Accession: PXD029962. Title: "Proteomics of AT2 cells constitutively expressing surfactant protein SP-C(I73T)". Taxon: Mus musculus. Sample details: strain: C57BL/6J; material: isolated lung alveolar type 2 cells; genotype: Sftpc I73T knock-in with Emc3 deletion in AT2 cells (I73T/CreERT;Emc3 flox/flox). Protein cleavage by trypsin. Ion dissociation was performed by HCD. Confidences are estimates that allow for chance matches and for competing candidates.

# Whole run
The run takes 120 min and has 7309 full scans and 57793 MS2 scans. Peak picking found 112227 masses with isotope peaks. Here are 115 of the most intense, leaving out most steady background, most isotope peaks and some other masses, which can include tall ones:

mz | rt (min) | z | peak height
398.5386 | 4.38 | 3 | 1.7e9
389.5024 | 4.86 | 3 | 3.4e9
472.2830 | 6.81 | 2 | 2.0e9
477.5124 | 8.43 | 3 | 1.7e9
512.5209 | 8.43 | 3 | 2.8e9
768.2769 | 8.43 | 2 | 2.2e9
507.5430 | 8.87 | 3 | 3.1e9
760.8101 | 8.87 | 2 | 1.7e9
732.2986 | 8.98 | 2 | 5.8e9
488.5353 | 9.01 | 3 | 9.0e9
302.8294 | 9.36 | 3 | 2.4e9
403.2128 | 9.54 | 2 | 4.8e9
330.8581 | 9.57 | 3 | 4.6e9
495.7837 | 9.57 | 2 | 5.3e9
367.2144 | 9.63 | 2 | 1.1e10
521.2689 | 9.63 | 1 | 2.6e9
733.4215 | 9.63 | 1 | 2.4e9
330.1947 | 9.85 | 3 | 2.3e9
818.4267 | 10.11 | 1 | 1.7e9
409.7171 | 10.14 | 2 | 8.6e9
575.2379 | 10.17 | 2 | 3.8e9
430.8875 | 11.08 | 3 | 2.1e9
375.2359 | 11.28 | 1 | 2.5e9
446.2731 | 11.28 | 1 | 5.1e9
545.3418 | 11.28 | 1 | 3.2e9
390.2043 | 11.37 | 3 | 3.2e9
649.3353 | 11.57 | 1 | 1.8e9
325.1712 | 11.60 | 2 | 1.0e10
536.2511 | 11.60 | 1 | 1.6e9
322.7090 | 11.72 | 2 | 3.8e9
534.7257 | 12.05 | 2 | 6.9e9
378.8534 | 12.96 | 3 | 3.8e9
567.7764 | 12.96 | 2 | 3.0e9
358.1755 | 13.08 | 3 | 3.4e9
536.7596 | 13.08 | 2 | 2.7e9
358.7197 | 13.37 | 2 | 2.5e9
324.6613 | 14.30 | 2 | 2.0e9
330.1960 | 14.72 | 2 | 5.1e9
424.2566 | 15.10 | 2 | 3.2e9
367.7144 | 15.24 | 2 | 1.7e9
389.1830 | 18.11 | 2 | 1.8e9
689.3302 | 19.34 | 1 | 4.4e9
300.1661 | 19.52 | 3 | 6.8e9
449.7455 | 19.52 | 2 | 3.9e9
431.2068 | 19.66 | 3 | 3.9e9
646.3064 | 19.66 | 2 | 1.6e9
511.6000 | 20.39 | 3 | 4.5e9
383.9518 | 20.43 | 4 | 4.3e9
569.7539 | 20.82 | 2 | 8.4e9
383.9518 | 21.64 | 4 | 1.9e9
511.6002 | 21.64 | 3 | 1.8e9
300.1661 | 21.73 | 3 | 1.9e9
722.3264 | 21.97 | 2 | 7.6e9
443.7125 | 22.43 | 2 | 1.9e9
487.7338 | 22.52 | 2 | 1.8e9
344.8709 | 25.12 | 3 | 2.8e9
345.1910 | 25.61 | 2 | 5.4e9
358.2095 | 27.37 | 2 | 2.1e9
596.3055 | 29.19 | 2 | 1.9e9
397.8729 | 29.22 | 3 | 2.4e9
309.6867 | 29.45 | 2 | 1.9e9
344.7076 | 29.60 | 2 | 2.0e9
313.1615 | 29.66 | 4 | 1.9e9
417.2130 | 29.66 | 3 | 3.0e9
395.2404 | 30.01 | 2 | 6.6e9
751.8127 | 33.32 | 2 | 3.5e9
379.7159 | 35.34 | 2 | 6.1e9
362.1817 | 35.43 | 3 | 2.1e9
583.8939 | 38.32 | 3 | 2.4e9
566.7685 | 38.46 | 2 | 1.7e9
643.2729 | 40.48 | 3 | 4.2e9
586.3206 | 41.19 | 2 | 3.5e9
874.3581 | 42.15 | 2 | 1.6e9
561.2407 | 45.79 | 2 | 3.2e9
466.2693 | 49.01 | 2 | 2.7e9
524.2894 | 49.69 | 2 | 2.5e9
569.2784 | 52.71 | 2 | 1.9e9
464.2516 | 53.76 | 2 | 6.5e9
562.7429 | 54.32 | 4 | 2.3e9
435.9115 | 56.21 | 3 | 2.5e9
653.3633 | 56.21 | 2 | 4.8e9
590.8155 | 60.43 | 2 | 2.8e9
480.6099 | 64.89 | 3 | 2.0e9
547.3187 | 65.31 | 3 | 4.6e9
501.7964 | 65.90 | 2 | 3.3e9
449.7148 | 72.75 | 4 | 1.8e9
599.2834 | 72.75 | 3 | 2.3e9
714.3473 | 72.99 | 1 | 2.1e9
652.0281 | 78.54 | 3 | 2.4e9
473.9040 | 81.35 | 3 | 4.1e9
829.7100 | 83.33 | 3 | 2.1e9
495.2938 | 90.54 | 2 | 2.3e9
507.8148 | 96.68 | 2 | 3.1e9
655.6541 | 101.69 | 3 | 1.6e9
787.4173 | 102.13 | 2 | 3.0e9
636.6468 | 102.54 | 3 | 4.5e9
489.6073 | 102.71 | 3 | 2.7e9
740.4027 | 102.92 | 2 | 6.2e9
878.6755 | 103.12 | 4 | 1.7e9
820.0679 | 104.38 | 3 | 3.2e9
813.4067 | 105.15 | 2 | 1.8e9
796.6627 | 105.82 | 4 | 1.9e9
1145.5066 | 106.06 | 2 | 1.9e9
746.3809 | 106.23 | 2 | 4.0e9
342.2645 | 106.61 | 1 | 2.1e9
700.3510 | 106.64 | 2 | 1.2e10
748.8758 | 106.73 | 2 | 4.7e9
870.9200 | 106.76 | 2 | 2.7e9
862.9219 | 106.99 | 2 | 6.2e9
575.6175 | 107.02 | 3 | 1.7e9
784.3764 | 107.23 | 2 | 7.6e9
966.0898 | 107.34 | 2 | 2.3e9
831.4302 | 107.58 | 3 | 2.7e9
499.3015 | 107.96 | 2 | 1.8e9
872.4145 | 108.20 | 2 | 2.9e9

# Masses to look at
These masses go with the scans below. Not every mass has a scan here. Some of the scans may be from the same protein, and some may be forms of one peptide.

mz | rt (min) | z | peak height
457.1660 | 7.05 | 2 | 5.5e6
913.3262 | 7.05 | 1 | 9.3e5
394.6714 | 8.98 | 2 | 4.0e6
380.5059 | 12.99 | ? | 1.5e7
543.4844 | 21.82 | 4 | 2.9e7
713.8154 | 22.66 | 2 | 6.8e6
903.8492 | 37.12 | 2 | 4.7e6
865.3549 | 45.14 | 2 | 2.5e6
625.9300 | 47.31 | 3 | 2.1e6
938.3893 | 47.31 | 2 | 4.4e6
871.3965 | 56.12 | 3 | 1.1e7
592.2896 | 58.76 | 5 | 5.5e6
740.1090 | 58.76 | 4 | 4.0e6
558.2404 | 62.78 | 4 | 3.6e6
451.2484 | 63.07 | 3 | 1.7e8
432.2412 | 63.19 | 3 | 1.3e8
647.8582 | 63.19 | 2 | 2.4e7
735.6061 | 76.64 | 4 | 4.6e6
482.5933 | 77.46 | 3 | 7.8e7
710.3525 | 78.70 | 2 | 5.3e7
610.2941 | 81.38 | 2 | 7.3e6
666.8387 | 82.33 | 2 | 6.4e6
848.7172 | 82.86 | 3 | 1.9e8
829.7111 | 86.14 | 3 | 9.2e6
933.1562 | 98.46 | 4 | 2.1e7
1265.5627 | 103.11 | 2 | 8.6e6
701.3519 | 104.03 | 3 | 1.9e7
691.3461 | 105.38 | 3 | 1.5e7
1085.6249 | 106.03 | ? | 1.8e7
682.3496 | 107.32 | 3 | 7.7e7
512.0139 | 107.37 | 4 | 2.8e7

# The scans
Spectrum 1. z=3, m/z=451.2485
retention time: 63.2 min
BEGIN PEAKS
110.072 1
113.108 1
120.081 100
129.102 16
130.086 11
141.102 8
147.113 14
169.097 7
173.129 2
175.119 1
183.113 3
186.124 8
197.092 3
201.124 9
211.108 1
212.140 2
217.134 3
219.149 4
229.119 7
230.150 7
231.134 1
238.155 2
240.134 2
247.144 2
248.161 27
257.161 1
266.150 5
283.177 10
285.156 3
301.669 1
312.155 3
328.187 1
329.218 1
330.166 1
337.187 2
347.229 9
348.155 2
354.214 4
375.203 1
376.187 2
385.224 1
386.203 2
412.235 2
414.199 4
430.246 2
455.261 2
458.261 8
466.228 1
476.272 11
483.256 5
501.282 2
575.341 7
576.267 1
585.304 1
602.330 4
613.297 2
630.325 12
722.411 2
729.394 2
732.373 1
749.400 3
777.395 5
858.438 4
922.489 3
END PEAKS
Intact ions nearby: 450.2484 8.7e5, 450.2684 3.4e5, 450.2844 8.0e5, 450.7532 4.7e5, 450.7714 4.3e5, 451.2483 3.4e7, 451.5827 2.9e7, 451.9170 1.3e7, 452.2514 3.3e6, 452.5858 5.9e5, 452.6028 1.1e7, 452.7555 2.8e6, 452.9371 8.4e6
Putative peptide: (cam)-FPKAEFVEVTK
ID confidence: possible
Also possible: FPK(cam)AEFVEVTK (unlikely)
Protein: Albumin (ALB, P02769, Bos taurus), a common contaminant, if the peptide is right
Peak assignments (best match):
imm(F): 120.081
y1-H2O: 129.102
y1-NH3: 130.086
y1: 147.113
internal VT-CO: 173.129
internal VT-H2O: 183.113
internal VT: 201.124
internal VE-H2O: 211.108
internal FV-CO: 219.149
internal VE: 229.119
y2-H2O: 230.150
y2-NH3: 231.134
internal FV: 247.144
y2: 248.161
internal EVT-H2O: 312.155
internal VEV: 328.187
y3-H2O: 329.218
internal EVT: 330.166
y3: 347.229
internal AEF: 348.155
internal EFV: 376.187
b3-H2O: 412.235
b3: 430.246
y4-H2O: 458.261
y4: 476.272
b4: 501.282
y5: 575.341
a5: 602.330
b5-NH3: 613.297
b5: 630.325
y6: 722.411
a6: 749.400
b6: 777.395
y8: 922.489

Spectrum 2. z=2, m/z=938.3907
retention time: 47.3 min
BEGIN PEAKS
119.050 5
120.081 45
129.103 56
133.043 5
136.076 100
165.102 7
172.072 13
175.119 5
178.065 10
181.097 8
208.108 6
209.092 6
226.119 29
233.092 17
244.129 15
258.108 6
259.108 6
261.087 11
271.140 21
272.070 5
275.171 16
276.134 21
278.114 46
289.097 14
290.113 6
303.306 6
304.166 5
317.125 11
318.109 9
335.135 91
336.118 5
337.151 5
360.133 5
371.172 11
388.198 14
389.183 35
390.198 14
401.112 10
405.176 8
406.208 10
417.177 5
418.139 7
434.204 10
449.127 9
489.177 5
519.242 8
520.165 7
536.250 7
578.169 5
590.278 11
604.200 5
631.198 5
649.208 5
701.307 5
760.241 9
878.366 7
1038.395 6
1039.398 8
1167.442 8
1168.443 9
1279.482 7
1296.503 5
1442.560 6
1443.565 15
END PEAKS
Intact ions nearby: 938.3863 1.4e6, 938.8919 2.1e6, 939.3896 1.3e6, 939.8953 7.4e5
Putative peptide: YNGVFQEC(cam)C(cam)QAEDKGA
ID confidence: confident
Protein: Albumin (ALB, P02769, Bos taurus), a common contaminant
Peak assignments:
imm(F): 120.081
imm(C(cam)): 133.043
imm(Y): 136.076
internal NG: 172.072
internal DK: 244.129
internal QE: 258.108
b2-NH3: 261.087
internal NGV: 271.140
y3: 275.171
internal FQ: 276.134
b2: 278.114
internal C(cam)Q: 289.097
internal GVF: 304.166
b3-H2O: 317.125
b3-NH3: 318.109
b3: 335.135
internal C(cam)QA: 360.133
y4: 390.198
internal FQE: 405.176
a4: 406.208
b4-NH3: 417.177
internal QEC(cam): 418.139
b4: 434.204
internal C(cam)C(cam)Q: 449.127
internal C(cam)QAE: 489.177
y5: 519.242
internal C(cam)C(cam)QA: 520.165
internal QEC(cam)C(cam): 578.169
y6: 590.278
y7-NH3: 701.307
y8: 878.366
y9: 1038.395
y10: 1167.442
y10 isotope: 1168.443
y12: 1442.560

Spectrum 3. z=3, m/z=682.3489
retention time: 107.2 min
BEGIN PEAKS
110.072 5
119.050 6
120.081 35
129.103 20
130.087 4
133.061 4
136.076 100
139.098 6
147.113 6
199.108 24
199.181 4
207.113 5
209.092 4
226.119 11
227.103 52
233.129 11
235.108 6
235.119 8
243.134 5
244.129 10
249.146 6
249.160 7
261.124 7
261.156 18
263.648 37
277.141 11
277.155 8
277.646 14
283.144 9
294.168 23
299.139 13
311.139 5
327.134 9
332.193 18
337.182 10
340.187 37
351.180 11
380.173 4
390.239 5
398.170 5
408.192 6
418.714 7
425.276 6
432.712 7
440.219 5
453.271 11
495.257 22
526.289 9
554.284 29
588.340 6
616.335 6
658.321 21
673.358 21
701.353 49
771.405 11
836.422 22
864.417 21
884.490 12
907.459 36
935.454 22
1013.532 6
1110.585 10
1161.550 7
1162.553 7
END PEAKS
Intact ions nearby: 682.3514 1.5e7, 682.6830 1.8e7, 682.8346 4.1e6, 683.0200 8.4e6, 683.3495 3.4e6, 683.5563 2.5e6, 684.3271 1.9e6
Putative peptide: RHPYFYAPELLYYANK
ID confidence: confident
Protein: Albumin (ALB, P02769, Bos taurus), a common contaminant
Peak assignments:
imm(H): 110.072
imm(F): 120.081
y1-H2O: 129.103
y1-NH3: 130.087
imm(Y): 136.076
y1: 147.113
internal PE-CO: 199.108
internal YA-CO: 207.113
internal PE-H2O: 209.092
internal PE: 227.103
internal PY-CO: 233.129
internal YA: 235.108
internal HP: 235.119
internal EL: 243.134
y2-NH3: 244.129
internal LY-CO: 249.160
internal PY: 261.124
y2: 261.156
b2-NH3: 277.141
internal LY: 277.155
b4++: 277.646
internal YF-CO: 283.144
b2: 294.168
internal YY-CO: 299.139
internal YF: 311.139
internal YY: 327.134
y3: 332.193
internal PEL: 340.187
b5++: 351.180
internal LLY: 390.239
internal YYA: 398.170
internal PYF: 408.192
b6++: 432.712
internal LYY: 440.219
internal PELL: 453.271
y4: 495.257
a4: 526.289
b4: 554.284
internal PELLY: 616.335
y5: 658.321
a5: 673.358
b5: 701.353
y6: 771.405
a6: 836.422
b6: 864.417
y7: 884.490
a7: 907.459
b7: 935.454
y8: 1013.532
y9: 1110.585
b9: 1161.550
b9 isotope: 1162.553

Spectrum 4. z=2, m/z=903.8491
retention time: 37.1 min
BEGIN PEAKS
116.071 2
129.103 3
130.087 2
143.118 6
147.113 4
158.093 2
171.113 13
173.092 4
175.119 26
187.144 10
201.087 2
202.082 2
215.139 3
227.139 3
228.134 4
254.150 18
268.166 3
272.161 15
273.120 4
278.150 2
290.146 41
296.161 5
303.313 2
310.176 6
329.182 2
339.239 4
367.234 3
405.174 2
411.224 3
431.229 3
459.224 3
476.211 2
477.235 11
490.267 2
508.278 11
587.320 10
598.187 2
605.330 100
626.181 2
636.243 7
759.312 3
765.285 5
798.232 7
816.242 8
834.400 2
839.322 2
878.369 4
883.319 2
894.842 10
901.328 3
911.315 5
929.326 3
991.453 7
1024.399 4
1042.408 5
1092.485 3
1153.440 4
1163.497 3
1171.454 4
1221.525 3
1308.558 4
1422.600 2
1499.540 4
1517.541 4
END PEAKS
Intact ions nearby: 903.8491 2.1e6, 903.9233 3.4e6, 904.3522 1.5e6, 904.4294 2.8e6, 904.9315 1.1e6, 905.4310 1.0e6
Putative peptide: no confident match

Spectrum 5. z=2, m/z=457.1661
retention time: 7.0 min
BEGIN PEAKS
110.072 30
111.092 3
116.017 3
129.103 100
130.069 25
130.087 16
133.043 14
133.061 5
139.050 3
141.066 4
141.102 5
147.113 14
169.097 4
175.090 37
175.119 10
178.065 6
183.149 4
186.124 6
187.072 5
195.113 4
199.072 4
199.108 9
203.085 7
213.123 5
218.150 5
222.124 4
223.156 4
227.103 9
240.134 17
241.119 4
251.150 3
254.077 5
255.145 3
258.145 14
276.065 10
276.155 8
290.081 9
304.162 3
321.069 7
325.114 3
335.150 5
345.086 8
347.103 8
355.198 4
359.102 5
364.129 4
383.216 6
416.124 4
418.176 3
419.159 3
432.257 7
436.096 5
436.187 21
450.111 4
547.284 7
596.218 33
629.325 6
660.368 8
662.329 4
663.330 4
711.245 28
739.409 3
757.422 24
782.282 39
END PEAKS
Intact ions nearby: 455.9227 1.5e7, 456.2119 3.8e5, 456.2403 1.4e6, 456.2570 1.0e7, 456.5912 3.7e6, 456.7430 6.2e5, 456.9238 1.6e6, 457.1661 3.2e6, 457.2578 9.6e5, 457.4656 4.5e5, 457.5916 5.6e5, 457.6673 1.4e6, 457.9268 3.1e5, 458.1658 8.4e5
Putative peptide: MADC(cam)C(cam)EK
ID confidence: confident
Protein: Albumin (ALB, P02769, Bos taurus), a common contaminant
Peak assignments:
y1-H2O: 129.103
y1-NH3: 130.087
imm(C(cam)): 133.043
y1: 147.113
a2: 175.090
b2: 203.085
y2-H2O: 258.145
y2: 276.155
internal ADC(cam): 347.103
y3-H2O: 418.176
y3-NH3: 419.159
internal DC(cam)C(cam): 436.096
y3: 436.187
internal C(cam)C(cam)E: 450.111
y4: 596.218
y5: 711.245
y6: 782.282

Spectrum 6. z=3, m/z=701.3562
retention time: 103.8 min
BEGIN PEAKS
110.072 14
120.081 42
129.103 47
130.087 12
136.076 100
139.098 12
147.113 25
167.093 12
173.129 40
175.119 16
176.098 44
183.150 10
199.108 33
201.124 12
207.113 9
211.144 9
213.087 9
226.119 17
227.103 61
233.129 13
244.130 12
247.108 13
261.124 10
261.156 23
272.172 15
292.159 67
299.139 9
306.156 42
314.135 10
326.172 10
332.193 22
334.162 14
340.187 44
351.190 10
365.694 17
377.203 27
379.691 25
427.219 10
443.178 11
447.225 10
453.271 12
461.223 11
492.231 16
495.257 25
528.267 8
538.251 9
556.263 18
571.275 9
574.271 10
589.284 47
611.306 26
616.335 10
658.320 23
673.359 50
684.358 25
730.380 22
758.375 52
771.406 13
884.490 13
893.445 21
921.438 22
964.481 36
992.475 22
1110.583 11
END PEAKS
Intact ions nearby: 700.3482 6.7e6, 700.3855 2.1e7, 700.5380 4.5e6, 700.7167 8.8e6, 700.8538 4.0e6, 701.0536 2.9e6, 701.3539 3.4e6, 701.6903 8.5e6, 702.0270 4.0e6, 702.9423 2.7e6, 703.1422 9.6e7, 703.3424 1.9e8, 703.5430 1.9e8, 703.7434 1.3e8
Putative peptide: (cam)-RHPYFYAPELLYYANK
ID confidence: possible
Also possible: RH(cam)PYFYAPELLYYANK (unlikely)
Protein: Albumin (ALB, P02769, Bos taurus), a common contaminant, if the peptide is right
Peak assignments (best match):
imm(H): 110.072
imm(F): 120.081
y1-H2O: 129.103
y1-NH3: 130.087
imm(Y): 136.076
y1: 147.113
b2-H2O++: 167.093
b2++: 176.098
internal PE-CO: 199.108
internal PE: 227.103
internal PY-CO: 233.129
y2-NH3: 244.130
internal PY: 261.124
y2: 261.156
b4++: 306.156
y3: 332.193
b2-NH3: 334.162
internal PEL: 340.187
b2: 351.190
b5++: 379.691
internal PELL: 453.271
b6++: 461.223
y4: 495.257
b4: 611.306
internal PELLY: 616.335
y5: 658.320
a5: 730.380
b5: 758.375
y6: 771.406
y7: 884.490
a6: 893.445
b6: 921.438
a7: 964.481
b7: 992.475
y9: 1110.583

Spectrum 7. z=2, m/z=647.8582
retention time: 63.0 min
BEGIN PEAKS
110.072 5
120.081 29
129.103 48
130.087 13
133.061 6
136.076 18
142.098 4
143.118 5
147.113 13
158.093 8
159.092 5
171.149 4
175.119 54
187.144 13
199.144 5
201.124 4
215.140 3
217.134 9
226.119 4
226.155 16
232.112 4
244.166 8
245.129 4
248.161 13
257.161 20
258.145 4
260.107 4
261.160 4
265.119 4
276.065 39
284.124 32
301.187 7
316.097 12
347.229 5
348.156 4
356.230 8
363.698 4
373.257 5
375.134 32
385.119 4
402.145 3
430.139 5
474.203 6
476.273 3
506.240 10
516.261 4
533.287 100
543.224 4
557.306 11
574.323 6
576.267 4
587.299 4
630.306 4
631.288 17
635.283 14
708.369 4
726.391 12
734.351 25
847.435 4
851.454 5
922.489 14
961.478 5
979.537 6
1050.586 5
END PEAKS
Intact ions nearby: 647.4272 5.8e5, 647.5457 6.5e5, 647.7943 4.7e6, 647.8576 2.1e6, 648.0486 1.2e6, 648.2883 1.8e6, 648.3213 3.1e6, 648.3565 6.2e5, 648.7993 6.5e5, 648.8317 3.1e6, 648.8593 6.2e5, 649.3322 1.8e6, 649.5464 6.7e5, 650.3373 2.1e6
Putative peptide: FPKAEFVEVTK
ID confidence: confident
Protein: Albumin (ALB, P02769, Bos taurus), a common contaminant
Peak assignments:
imm(F): 120.081
y1-H2O: 129.103
y1-NH3: 130.087
y1: 147.113
a2: 217.134
b2: 245.129
y2: 248.161
y3: 347.229
y4: 476.273
y10++: 574.323
y7: 851.454
y8: 922.489
y9: 1050.586
Probably co-isolated: EGM(ox)NIVEAMER, charge 2, m/z 647.80; its peaks: y1 175.119, y4 506.240, y5 635.283, y6 734.351, y7 847.435, y8 961.478

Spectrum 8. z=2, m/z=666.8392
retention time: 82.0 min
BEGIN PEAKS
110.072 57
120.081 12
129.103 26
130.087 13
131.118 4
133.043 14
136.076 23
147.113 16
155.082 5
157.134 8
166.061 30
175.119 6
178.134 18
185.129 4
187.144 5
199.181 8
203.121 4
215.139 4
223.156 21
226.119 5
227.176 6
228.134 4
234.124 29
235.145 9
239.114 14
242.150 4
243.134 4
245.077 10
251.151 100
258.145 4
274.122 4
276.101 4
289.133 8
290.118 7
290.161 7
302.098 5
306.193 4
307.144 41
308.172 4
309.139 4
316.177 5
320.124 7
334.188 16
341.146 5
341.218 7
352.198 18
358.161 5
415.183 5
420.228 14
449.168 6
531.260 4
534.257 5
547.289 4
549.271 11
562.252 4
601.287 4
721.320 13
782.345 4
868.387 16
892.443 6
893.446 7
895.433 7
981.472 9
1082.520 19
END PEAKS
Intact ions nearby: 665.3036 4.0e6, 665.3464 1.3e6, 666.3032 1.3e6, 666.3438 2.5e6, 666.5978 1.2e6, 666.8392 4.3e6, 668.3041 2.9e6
Putative peptide: LHTLFGDELC(cam)K
ID confidence: confident
Protein: Albumin (ALB, P02769, Bos taurus), a common contaminant
Peak assignments:
imm(H): 110.072
imm(F): 120.081
y1-H2O: 129.103
y1-NH3: 130.087
imm(C(cam)): 133.043
y1: 147.113
internal TL-CO: 187.144
internal TL: 215.139
a2: 223.156
internal HT: 239.114
internal EL: 243.134
internal DE: 245.077
b2: 251.151
internal LC(cam): 274.122
y2-H2O: 289.133
y2-NH3: 290.118
internal GDE: 302.098
y2: 307.144
internal FGD: 320.124
b3-H2O: 334.188
b3: 352.198
internal DEL: 358.161
internal GDEL: 415.183
y3: 420.228
internal FGDE: 449.168
y4-H2O: 531.260
y4: 549.271
y10-H2O++: 601.287
y6: 721.320
y7: 868.387
b8-H2O: 895.433
y8: 981.472
y9: 1082.520

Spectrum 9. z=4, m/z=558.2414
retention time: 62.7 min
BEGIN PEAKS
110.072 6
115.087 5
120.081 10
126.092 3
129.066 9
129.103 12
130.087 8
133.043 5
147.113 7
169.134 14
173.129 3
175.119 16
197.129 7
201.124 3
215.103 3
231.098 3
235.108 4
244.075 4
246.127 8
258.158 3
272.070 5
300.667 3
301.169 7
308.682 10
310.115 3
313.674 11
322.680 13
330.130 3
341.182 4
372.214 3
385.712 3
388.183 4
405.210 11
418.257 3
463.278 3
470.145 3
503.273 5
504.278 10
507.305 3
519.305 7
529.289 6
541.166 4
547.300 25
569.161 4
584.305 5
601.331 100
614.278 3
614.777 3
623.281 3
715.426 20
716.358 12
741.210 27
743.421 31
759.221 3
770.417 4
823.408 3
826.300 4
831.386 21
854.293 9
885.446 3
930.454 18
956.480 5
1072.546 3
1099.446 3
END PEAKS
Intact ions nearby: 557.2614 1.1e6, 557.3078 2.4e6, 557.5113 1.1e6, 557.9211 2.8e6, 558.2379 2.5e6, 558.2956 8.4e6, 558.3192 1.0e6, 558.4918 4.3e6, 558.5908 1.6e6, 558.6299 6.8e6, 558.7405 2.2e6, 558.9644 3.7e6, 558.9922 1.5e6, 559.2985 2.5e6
Putative peptide: EC(cam)C(cam)HGDLLEC(cam)ADDRAD(-h2o)LAK
ID confidence: unlikely
Also possible: EC(cam)C(cam)HGDLLEC(cam)ADD(-h2o)RADLAK (unlikely)
Protein: Albumin (ALB, P02769, Bos taurus), a common contaminant, if the peptide is right
Peak assignments (best match):
imm(H): 110.072
y1-H2O: 129.103
y1-NH3: 130.087
imm(C(cam)): 133.043
y1: 147.113
y2-NH3: 201.124
b2-H2O: 272.070
y7++: 385.712
b4-H2O: 569.161
y11-H2O++: 614.278
y11-H2O++ isotope: 614.777
y11++: 623.281
b6-H2O: 741.210
b6: 759.221
y7: 770.417
b7-H2O: 854.293
y8: 885.446
y9: 956.480

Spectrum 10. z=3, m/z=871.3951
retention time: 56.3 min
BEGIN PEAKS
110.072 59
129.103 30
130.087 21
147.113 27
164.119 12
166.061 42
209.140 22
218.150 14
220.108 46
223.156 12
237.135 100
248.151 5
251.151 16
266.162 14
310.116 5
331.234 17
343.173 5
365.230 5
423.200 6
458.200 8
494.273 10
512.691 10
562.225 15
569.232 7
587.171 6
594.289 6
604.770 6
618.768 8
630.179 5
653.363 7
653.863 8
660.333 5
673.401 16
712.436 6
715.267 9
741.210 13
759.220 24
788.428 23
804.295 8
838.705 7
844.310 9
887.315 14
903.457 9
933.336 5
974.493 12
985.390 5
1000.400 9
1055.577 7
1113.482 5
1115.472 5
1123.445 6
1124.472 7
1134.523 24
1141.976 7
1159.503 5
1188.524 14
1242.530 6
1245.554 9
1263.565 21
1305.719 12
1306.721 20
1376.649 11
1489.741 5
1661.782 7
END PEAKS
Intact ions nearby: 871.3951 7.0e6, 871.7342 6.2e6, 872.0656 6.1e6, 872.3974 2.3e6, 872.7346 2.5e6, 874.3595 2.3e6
Putative peptide: VHKEC(cam)C(cam)HGDLLEC(cam)ADDRADLAK
ID confidence: confident
Protein: Albumin (ALB, P02769, Bos taurus), a common contaminant
Peak assignments:
imm(H): 110.072
y1-H2O: 129.103
y1-NH3: 130.087
y1: 147.113
a2: 209.140
y2: 218.150
b2: 237.135
internal HK: 266.162
internal HGD: 310.116
y3: 331.234
internal DRA: 343.173
b3: 365.230
internal HGDL: 423.200
internal ADDR: 458.200
b4: 494.273
b9++: 562.225
internal EC(cam)C(cam)H: 587.171
b10++: 618.768
y6: 673.401
y7: 788.428
y8: 903.457
y9: 974.493
y19-H2O++: 1115.472
b9: 1123.445
y19++: 1124.472
y10: 1134.523
y20++: 1188.524
y11-H2O: 1245.554
y11: 1263.565
y12: 1376.649
y13: 1489.741
y15: 1661.782

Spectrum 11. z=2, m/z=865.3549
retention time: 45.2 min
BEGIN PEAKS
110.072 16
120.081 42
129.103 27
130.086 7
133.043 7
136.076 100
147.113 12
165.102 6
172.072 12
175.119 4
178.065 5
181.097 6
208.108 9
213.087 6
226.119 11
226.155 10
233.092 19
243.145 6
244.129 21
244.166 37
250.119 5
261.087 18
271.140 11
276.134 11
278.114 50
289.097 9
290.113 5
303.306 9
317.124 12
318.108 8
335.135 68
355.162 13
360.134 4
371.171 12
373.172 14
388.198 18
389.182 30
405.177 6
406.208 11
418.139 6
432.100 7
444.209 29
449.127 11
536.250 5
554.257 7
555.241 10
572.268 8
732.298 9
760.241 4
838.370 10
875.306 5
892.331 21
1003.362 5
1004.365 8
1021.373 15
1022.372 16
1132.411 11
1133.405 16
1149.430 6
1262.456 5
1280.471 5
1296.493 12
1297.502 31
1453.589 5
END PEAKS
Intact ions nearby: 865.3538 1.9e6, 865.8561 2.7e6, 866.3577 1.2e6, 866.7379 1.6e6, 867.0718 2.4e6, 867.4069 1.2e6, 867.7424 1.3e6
Compared with scan 2, this peptide measures about 146.07 Da lighter. Recurring here: scan 2's b2 and b3. Moved by the same mass: that scan's y4 to 244.129 (y2 here), y5 to 373.172 (y3 here), y6 to 444.209 (y4 here), y8 to 732.298 (y6 here), y9 to 892.331 (y7 here).
Putative peptide: YNGVFQEC(cam)C(cam)QAED(-h2o)K
ID confidence: probable
Protein: Albumin (ALB, P02769, Bos taurus), a common contaminant
Peak assignments:
imm(F): 120.081
y1-H2O: 129.103
y1-NH3: 130.086
imm(C(cam)): 133.043
imm(Y): 136.076
y1: 147.113
internal NG: 172.072
y2-H2O: 226.119
y2: 244.129
a2: 250.119
b2-NH3: 261.087
internal NGV: 271.140
internal FQ: 276.134
b2: 278.114
internal C(cam)Q: 289.097
b3-H2O: 317.124
b3-NH3: 318.108
b3: 335.135
y3-H2O: 355.162
internal C(cam)QA: 360.134
y3: 373.172
internal FQE: 405.177
internal QEC(cam): 418.139
y4: 444.209
internal C(cam)C(cam)Q: 449.127
y5-H2O: 554.257
y5-NH3: 555.241
y5: 572.268
y6: 732.298
b7: 838.370
y7-NH3: 875.306
y7: 892.331
y8-H2O: 1003.362
y8: 1021.373
y8 isotope: 1022.372
y9-NH3: 1132.411
y9: 1149.430
y10: 1296.493

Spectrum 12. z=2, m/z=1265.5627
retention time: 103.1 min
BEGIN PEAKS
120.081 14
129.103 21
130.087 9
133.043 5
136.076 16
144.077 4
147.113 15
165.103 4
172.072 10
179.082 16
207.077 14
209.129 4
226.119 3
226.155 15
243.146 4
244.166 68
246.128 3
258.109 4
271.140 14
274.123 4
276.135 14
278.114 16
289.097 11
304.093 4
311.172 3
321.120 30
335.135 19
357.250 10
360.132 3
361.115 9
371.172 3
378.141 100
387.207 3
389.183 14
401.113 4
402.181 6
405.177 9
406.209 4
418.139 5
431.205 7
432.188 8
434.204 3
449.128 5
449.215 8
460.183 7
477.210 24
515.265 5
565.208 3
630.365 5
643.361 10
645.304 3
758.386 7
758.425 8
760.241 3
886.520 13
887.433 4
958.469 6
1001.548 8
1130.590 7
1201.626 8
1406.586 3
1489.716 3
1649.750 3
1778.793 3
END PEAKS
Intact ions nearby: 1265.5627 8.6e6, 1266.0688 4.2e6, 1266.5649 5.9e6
Putative peptide: (carb)-YNGVFQEC(cam)C(cam)QAEDKGAC(cam)LLPK
ID confidence: probable
Protein: Albumin (ALB, P02769, Bos taurus), a common contaminant
Peak assignments:
imm(F): 120.081
y1-H2O: 129.103
y1-NH3: 130.087
imm(C(cam)): 133.043
imm(Y): 136.076
internal NG-CO: 144.077
y1: 147.113
internal NG: 172.072
a1: 179.082
b1: 207.077
y2-H2O: 226.155
y2: 244.166
internal C(cam)L-CO: 246.128
internal QE: 258.109
internal NGV: 271.140
internal C(cam)L: 274.123
internal FQ: 276.135
internal C(cam)Q: 289.097
b2-NH3: 304.093
b2: 321.120
y3: 357.250
b3-H2O: 360.132
b3-NH3: 361.115
b3: 378.141
internal C(cam)LL: 387.207
internal GAC(cam)L: 402.181
internal FQE: 405.177
internal QEC(cam): 418.139
internal C(cam)C(cam)Q: 449.128
a4: 449.215
b4-NH3: 460.183
b4: 477.210
internal FQEC(cam): 565.208
y5: 630.365
y7: 758.425
y8: 886.520
y9: 1001.548
y10: 1130.590
y11: 1201.626
y13: 1489.716
y14: 1649.750
y15: 1778.793

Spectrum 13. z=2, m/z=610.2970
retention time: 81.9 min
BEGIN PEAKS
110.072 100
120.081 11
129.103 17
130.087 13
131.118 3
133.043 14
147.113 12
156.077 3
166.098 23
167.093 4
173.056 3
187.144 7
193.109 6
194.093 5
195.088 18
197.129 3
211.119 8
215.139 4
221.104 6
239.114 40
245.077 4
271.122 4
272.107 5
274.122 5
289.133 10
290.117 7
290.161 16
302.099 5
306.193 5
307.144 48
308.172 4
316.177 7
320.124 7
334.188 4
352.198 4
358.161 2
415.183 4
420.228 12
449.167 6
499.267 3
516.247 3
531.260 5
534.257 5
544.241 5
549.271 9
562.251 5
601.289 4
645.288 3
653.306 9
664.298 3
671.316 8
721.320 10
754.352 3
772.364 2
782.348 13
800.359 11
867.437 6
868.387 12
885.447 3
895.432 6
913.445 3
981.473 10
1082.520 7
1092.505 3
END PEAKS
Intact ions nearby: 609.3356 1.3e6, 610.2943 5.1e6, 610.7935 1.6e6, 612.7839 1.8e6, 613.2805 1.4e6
Compared with scan 8, this peptide measures about 113.08 Da lighter. Shared peaks include scan 8's y1, y2, y3, y4, y6, y7, y8 and y9. Shifted by that mass: scan 8's b3 to 239.114 (b2 here).
Putative peptide: HTLFGDELC(cam)K
ID confidence: confident
Protein: Albumin (ALB, P02769, Bos taurus), a common contaminant
Peak assignments:
imm(H): 110.072
imm(F): 120.081
y1-H2O: 129.103
y1-NH3: 130.087
imm(C(cam)): 133.043
y1: 147.113
internal GD: 173.056
internal TL-CO: 187.144
internal TL-H2O: 197.129
a2: 211.119
internal TL: 215.139
b2-H2O: 221.104
b2: 239.114
internal DE: 245.077
internal LC(cam): 274.122
y2-H2O: 289.133
y2-NH3: 290.117
internal GDE: 302.099
y2: 307.144
internal FGD: 320.124
b3-H2O: 334.188
b3: 352.198
internal DEL: 358.161
internal GDEL: 415.183
y3: 420.228
internal FGDE: 449.167
b4: 499.267
y4-H2O: 531.260
y4: 549.271
p-H2O++: 601.289
b6-H2O: 653.306
y5: 664.298
b6: 671.316
y6: 721.320
a7: 772.364
b7-H2O: 782.348
b7: 800.359
y7: 868.387
a8: 885.447
b8-H2O: 895.432
b8: 913.445
y8: 981.473
y9: 1082.520

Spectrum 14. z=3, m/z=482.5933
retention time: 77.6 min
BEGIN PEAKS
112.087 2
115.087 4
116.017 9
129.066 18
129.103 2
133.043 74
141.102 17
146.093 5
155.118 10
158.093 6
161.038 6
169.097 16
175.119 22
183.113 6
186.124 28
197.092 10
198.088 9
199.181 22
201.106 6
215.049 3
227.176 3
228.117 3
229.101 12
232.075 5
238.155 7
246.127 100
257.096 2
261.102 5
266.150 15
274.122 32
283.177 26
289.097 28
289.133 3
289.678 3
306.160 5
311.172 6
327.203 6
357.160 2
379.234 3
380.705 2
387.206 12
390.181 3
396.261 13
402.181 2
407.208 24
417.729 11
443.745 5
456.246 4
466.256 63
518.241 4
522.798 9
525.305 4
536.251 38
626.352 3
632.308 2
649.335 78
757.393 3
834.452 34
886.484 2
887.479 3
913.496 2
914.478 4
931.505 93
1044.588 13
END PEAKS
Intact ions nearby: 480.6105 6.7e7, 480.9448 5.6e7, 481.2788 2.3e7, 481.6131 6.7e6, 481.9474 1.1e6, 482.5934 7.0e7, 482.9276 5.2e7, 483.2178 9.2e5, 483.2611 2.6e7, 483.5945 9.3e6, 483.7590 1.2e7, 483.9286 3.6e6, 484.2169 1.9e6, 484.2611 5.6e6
Putative peptide: GAC(cam)LLPK(cam)IETMR
ID confidence: probable
Protein: Albumin (ALB, P02769, Bos taurus), a common contaminant
Peak assignments:
imm(R-NH3): 112.087
b2: 129.066
imm(C(cam)): 133.043
y1-NH3: 158.093
y1: 175.119
internal LL-CO: 199.181
internal LL: 227.176
internal AC(cam): 232.075
internal C(cam)L-CO: 246.127
a3: 261.102
internal C(cam)L: 274.122
internal PK(cam): 283.177
b3: 289.097
y2-NH3: 289.133
y2: 306.160
internal C(cam)LL: 387.206
y3-NH3: 390.181
internal LPK(cam): 396.261
b4: 402.181
y3: 407.208
y6++: 417.729
y7++: 466.256
y4-H2O: 518.241
y8++: 522.798
internal PK(cam)IE: 525.305
y4: 536.251
internal PK(cam)IET: 626.352
y5-NH3: 632.308
y5: 649.335
internal PK(cam)IETM: 757.393
y6: 834.452
y7-H2O: 913.496
y7-NH3: 914.478
y7: 931.505
y8: 1044.588

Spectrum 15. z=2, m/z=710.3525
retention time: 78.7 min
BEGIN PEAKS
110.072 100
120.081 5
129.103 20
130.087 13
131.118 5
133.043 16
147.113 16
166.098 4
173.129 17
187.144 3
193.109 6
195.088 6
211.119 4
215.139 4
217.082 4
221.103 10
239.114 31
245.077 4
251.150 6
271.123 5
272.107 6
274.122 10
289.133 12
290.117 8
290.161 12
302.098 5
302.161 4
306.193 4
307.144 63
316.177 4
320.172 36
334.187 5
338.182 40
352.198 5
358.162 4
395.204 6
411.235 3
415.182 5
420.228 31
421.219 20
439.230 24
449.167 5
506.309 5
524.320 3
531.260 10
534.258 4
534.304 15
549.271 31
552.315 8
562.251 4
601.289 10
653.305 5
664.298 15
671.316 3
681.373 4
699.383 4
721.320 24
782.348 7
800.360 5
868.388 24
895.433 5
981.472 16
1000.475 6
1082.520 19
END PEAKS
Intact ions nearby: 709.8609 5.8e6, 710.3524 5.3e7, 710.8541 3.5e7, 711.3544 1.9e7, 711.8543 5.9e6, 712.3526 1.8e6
Against scan 8, the neutral mass is about 87.03 Da heavier. The peaks in common include that scan's y1, y2, y3, y4, y6, y7, y8 and y9. Shifted by that mass: scan 8's b2 to 338.182 (b3 here), b3 to 439.230 (b4 here).
Putative peptide: SLHTLFGDELC(cam)K
ID confidence: confident
Protein: Albumin (ALB, P02769, Bos taurus), a common contaminant
Peak assignments:
imm(H): 110.072
imm(F): 120.081
y1-H2O: 129.103
y1-NH3: 130.087
imm(C(cam)): 133.043
y1: 147.113
a2: 173.129
internal TL-CO: 187.144
internal HT-CO: 211.119
internal TL: 215.139
internal DE-CO: 217.082
internal HT-H2O: 221.103
internal HT: 239.114
internal DE: 245.077
internal LH: 251.150
internal LC(cam): 274.122
y2-H2O: 289.133
y2-NH3: 290.117
internal GDE: 302.098
y2: 307.144
b3-H2O: 320.172
internal LHT-H2O: 334.187
b3: 338.182
internal LHT: 352.198
internal DEL: 358.162
a4: 411.235
internal GDEL: 415.182
y3: 420.228
b4-H2O: 421.219
b4: 439.230
internal FGDE: 449.167
a5: 524.320
y4-H2O: 531.260
b5-H2O: 534.304
y4: 549.271
b5: 552.315
y10-H2O++: 601.289
y5: 664.298
b6-H2O: 681.373
b6: 699.383
y6: 721.320
y7: 868.388
y8: 981.472
b9: 1000.475
y9: 1082.520

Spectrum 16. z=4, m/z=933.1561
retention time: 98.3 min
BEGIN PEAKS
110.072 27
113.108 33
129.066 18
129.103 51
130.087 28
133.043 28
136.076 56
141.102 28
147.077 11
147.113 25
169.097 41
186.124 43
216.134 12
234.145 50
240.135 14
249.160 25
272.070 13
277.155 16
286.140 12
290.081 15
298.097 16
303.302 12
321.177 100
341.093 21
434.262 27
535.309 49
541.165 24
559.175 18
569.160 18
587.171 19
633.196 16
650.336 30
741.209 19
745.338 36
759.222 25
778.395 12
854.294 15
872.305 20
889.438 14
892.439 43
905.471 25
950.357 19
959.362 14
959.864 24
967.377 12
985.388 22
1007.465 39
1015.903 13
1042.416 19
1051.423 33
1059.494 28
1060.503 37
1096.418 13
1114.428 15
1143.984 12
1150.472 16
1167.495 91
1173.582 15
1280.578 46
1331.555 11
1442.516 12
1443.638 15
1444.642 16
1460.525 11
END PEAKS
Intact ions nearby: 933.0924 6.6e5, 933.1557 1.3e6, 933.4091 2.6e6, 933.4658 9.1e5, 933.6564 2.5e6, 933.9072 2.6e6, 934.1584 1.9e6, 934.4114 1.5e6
Putative peptide: unknown

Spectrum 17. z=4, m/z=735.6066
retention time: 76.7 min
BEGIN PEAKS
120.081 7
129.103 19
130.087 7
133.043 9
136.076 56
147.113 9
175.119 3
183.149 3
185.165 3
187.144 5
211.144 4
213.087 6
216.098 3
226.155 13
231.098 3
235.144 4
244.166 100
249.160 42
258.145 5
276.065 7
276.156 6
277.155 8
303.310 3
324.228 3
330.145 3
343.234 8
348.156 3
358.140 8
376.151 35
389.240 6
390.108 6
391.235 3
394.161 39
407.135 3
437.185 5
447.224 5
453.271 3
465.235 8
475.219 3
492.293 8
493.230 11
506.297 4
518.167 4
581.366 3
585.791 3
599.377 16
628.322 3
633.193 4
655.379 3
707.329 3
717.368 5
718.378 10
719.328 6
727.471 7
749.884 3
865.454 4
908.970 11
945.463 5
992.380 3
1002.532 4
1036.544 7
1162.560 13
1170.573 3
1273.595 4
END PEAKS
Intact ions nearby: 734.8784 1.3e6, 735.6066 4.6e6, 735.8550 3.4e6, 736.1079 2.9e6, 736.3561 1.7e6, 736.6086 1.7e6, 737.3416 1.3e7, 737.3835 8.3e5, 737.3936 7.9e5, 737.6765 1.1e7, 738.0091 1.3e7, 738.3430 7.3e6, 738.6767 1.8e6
Putative peptide: YIC(cam)DNQDTISSKLKE(-h2o)C(cam)C(cam)DKPLLEK
ID confidence: possible
Also possible: YIC(cam)DNQDTISS(-h2o)KLKEC(cam)C(cam)DKPLLEK (possible)
Protein: Albumin (ALB, P02769, Bos taurus), a common contaminant
Peak assignments (best match):
y1-H2O: 129.103
y1-NH3: 130.087
imm(C(cam)): 133.043
imm(Y): 136.076
y1: 147.113
a2: 249.160
y2-H2O: 258.145
y2: 276.156
b2: 277.155
internal PLL: 324.228
y3: 389.240
internal C(cam)DN: 390.108
b3: 437.185
internal PLLE: 453.271
internal C(cam)DNQ: 518.167
y5-H2O: 581.366
y5: 599.377
y6: 727.471
y14++: 865.454
y15++: 908.970
b8-H2O: 992.380
y8: 1002.532
y9: 1162.560
y10: 1273.595

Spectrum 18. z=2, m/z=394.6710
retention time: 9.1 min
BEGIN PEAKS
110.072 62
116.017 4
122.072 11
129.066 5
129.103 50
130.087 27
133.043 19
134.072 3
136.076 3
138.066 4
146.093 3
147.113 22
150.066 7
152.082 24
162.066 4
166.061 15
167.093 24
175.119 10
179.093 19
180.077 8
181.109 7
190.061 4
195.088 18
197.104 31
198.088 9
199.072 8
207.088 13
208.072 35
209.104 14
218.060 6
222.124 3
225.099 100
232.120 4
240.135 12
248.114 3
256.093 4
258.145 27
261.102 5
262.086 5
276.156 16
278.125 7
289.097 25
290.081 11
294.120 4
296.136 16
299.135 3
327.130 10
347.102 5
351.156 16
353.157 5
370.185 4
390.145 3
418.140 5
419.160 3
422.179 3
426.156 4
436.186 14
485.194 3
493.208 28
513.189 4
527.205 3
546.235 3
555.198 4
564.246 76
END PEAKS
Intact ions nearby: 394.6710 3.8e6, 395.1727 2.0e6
Putative peptide: SHAGC(cam)EK
ID confidence: confident
Protein: Albumin (ALB, P02769, Bos taurus), a common contaminant
Peak assignments:
imm(H): 110.072
internal AG: 129.066
y1-H2O: 129.103
y1-NH3: 130.087
imm(C(cam)): 133.043
y1: 147.113
internal HA-CO: 181.109
a2: 197.104
b2-H2O: 207.088
internal HA: 209.104
internal GC(cam): 218.060
b2: 225.099
y2-H2O: 258.145
internal C(cam)E-CO: 262.086
y2: 276.156
b3-H2O: 278.125
internal AGC(cam): 289.097
internal C(cam)E: 290.081
b3: 296.136
internal GC(cam)E: 347.102
y6++: 351.156
b4: 353.157
internal AGC(cam)E: 418.140
y3-NH3: 419.160
internal HAGC(cam): 426.156
y3: 436.186
a5: 485.194
y4: 493.208
b5: 513.189
y5-H2O: 546.235
y5: 564.246

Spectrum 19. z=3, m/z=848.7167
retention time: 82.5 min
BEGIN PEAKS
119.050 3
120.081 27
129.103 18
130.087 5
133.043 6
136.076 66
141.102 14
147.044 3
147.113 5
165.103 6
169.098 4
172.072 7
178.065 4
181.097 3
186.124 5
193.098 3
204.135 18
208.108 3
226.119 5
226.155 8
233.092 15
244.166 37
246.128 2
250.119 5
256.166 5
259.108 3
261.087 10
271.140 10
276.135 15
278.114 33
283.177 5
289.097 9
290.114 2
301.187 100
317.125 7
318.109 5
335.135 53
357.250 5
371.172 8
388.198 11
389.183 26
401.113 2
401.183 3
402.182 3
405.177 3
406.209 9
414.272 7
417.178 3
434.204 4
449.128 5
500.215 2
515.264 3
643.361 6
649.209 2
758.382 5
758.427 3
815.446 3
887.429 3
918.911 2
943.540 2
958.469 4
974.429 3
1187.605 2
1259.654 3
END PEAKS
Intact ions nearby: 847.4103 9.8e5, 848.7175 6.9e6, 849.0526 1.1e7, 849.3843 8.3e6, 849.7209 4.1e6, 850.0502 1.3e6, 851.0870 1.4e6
Putative peptide: unassigned

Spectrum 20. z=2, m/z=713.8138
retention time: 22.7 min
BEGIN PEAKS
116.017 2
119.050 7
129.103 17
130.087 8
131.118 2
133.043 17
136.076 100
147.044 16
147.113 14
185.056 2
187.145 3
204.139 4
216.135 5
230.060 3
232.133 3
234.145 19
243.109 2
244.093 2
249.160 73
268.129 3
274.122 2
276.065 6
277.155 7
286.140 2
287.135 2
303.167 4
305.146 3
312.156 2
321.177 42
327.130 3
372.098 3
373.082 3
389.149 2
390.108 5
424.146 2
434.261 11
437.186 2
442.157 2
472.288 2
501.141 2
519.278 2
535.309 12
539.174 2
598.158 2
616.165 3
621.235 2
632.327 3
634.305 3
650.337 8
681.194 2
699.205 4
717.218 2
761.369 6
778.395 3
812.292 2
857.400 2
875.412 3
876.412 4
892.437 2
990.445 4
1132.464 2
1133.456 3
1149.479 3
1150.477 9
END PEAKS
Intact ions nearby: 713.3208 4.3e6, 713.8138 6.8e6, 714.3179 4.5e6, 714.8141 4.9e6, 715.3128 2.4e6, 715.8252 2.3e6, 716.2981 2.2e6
Putative peptide: unidentified

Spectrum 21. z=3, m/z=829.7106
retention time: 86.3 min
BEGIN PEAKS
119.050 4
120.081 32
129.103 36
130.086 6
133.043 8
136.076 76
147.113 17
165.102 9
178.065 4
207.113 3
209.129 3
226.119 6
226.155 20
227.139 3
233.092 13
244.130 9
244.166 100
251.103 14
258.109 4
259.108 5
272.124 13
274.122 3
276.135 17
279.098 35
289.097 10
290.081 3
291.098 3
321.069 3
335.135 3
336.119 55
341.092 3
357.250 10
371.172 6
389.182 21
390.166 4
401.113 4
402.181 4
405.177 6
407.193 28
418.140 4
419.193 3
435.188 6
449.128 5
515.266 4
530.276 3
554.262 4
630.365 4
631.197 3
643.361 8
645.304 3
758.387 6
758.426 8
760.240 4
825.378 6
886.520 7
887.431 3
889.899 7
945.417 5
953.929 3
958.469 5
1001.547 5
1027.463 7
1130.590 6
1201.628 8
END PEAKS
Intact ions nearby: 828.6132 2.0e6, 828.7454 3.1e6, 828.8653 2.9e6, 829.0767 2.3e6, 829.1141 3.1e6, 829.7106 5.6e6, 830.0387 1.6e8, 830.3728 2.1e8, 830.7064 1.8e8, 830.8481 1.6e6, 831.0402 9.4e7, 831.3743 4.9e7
Against scan 12, the neutral mass is about 43.00 Da lighter. The peaks in common include that scan's y2, y3, y5, y7, y8, y9, y10 and y11. Moved by the same mass: scan 12's b3 to 335.135.
Putative peptide: YNGVFQEC(cam)C(cam)QAEDKGAC(cam)LLPK
ID confidence: confident
Protein: Albumin (ALB, P02769, Bos taurus), a common contaminant
Peak assignments:
imm(F): 120.081
y1-H2O: 129.103
y1-NH3: 130.086
imm(C(cam)): 133.043
imm(Y): 136.076
y1: 147.113
y2-H2O: 226.155
y2-NH3: 227.139
internal DK: 244.130
y2: 244.166
internal QE: 258.109
internal C(cam)L: 274.122
internal FQ: 276.135
internal C(cam)Q: 289.097
internal EC(cam): 290.081
internal C(cam)C(cam): 321.069
b3: 335.135
y3: 357.250
internal GAC(cam)L: 402.181
internal FQE: 405.177
internal QEC(cam): 418.140
internal C(cam)C(cam)Q: 449.128
y5: 630.365
y7: 758.426
y14++: 825.378
y8: 886.520
y15++: 889.899
y16-NH3++: 945.417
y16++: 953.929
y9: 1001.547
y17++: 1027.463
y10: 1130.590
y11: 1201.628

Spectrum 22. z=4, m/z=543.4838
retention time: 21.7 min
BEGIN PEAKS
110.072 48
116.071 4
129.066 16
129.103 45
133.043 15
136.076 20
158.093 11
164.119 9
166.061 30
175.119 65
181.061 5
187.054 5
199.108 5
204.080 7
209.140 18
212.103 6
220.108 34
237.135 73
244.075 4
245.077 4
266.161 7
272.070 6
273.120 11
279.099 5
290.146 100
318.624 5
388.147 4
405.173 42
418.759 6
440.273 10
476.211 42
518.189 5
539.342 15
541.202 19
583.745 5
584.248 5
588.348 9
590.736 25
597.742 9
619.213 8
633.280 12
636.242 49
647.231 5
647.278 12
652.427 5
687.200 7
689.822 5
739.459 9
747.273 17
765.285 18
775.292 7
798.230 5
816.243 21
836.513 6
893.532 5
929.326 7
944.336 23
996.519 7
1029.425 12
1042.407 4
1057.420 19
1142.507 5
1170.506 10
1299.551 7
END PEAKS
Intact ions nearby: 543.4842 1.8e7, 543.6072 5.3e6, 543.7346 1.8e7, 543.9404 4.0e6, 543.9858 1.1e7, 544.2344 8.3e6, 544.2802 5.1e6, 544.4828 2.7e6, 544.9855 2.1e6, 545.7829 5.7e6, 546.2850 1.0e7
Putative peptide: VHK(cam)EC(cam)C(cam)HGDLLEC(cam)ADDR
ID confidence: unlikely
Also possible: VHKEC(cam)C(cam)H(cam)GDLLEC(cam)ADDR (unlikely); VHKE(cam)C(cam)C(cam)HGDLLEC(cam)ADDR (unlikely)
Protein: Albumin (ALB, P02769, Bos taurus), a common contaminant, if the peptide is right
Peak assignments (best match):
imm(H): 110.072
imm(C(cam)): 133.043
y1-NH3: 158.093
y1: 175.119
a2: 209.140
b2: 237.135
y2-NH3: 273.120
y2: 290.146
y5++: 318.624
y3-NH3: 388.147
y3: 405.173
y4: 476.211
b9++: 590.736
y5-NH3: 619.213
y5: 636.242
b10++: 647.278
y6-H2O: 747.273
y6: 765.285

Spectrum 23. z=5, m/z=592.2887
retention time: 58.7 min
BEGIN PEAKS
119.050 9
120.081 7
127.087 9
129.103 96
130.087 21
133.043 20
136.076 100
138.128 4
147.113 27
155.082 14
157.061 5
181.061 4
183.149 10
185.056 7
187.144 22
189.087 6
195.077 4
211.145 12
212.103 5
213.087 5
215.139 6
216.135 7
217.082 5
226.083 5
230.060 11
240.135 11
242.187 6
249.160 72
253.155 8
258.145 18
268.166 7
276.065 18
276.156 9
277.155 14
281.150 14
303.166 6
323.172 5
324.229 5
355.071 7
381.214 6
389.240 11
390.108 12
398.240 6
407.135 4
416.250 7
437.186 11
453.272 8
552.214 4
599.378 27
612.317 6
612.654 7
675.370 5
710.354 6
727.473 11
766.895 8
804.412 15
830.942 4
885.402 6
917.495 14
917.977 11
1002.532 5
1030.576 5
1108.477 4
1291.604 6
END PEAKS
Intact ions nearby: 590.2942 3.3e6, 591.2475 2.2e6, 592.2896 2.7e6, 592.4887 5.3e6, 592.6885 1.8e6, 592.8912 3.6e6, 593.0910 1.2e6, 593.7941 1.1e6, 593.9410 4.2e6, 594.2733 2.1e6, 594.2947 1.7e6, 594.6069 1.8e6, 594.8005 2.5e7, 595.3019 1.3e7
Putative peptide: YIC(cam)DNQDTISSKLKEC(cam)C(cam)DKPLLEK
ID confidence: confident
Protein: Albumin (ALB, P02769, Bos taurus), a common contaminant
Peak assignments:
y1-H2O: 129.103
y1-NH3: 130.087
imm(C(cam)): 133.043
imm(Y): 136.076
y1: 147.113
internal PL-CO: 183.149
internal TI-CO: 187.144
internal DT-CO: 189.087
internal PL: 211.145
internal TI: 215.139
internal SK: 216.135
internal DT: 217.082
internal KL: 242.187
a2: 249.160
y2-H2O: 258.145
internal C(cam)D: 276.065
y2: 276.156
b2: 277.155
internal SSK: 303.166
internal PLL: 324.229
y3: 389.240
internal C(cam)DN: 390.108
internal ISSK: 416.250
b3: 437.186
internal PLLE: 453.272
b4: 552.214
y5: 599.378
y15+++: 612.317
y15+++ isotope: 612.654
y11++: 710.354
y6: 727.473
y12++: 766.895
y13++: 830.942
y15++: 917.977
y8: 1002.532
y10: 1291.604

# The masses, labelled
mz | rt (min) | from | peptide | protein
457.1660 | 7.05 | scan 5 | MADC(cam)C(cam)EK | ALB of Bos taurus, a contaminant
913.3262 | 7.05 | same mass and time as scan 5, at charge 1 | MADC(cam)C(cam)EK | ALB of Bos taurus, a contaminant
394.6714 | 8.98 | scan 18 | SHAGC(cam)EK | ALB of Bos taurus, a contaminant
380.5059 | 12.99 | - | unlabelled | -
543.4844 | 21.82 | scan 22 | VHK(cam)EC(cam)C(cam)HGDLLEC(cam)ADDR (only a guess) | ALB of Bos taurus, a contaminant, if the peptide is right
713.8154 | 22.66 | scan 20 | unlabelled | -
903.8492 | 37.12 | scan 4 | unlabelled | -
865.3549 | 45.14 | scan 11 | YNGVFQEC(cam)C(cam)QAED(-h2o)K | ALB of Bos taurus, a contaminant
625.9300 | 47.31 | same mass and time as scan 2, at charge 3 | YNGVFQEC(cam)C(cam)QAEDKGA | ALB of Bos taurus, a contaminant
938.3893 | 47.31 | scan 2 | YNGVFQEC(cam)C(cam)QAEDKGA | ALB of Bos taurus, a contaminant
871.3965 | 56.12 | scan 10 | VHKEC(cam)C(cam)HGDLLEC(cam)ADDRADLAK | ALB of Bos taurus, a contaminant
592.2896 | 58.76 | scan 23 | YIC(cam)DNQDTISSKLKEC(cam)C(cam)DKPLLEK | ALB of Bos taurus, a contaminant
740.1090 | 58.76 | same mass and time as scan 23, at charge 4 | YIC(cam)DNQDTISSKLKEC(cam)C(cam)DKPLLEK | ALB of Bos taurus, a contaminant
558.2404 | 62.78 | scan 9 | EC(cam)C(cam)HGDLLEC(cam)ADDRAD(-h2o)LAK (only a guess) | ALB of Bos taurus, a contaminant, if the peptide is right
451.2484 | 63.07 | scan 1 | (cam)-FPKAEFVEVTK (only a guess) | ALB of Bos taurus, a contaminant, if the peptide is right
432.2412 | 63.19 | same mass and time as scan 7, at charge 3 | FPKAEFVEVTK | ALB of Bos taurus, a contaminant
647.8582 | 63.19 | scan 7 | FPKAEFVEVTK | ALB of Bos taurus, a contaminant
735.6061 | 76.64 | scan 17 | YIC(cam)DNQDTISSKLKE(-h2o)C(cam)C(cam)DKPLLEK (site uncertain) | ALB of Bos taurus, a contaminant
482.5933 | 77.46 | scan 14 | GAC(cam)LLPK(cam)IETMR | ALB of Bos taurus, a contaminant
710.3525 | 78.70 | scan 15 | SLHTLFGDELC(cam)K | ALB of Bos taurus, a contaminant
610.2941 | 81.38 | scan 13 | HTLFGDELC(cam)K | ALB of Bos taurus, a contaminant
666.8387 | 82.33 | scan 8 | LHTLFGDELC(cam)K | ALB of Bos taurus, a contaminant
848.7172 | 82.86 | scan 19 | unlabelled | -
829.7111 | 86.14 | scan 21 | YNGVFQEC(cam)C(cam)QAEDKGAC(cam)LLPK | ALB of Bos taurus, a contaminant
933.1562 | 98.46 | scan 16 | unlabelled | -
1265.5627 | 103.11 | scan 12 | (carb)-YNGVFQEC(cam)C(cam)QAEDKGAC(cam)LLPK | ALB of Bos taurus, a contaminant
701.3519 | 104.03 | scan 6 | (cam)-RHPYFYAPELLYYANK (only a guess) | ALB of Bos taurus, a contaminant, if the peptide is right
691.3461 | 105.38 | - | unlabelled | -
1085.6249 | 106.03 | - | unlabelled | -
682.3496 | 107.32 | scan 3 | RHPYFYAPELLYYANK | ALB of Bos taurus, a contaminant
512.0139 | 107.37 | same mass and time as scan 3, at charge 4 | RHPYFYAPELLYYANK | ALB of Bos taurus, a contaminant

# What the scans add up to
- Scans 2, 3, 5, 7, 8, 10, 11, 12, 13, 14, 15, 17, 18, 21 and 23: 13 peptides of Albumin (ALB, P02769, Bos taurus), a common contaminant. These scans cover residues 82-100, 111-117, 168-209, 246-256 and 264-309 of its 607 residues. Scans 1, 6, 9 and 22 may belong here too.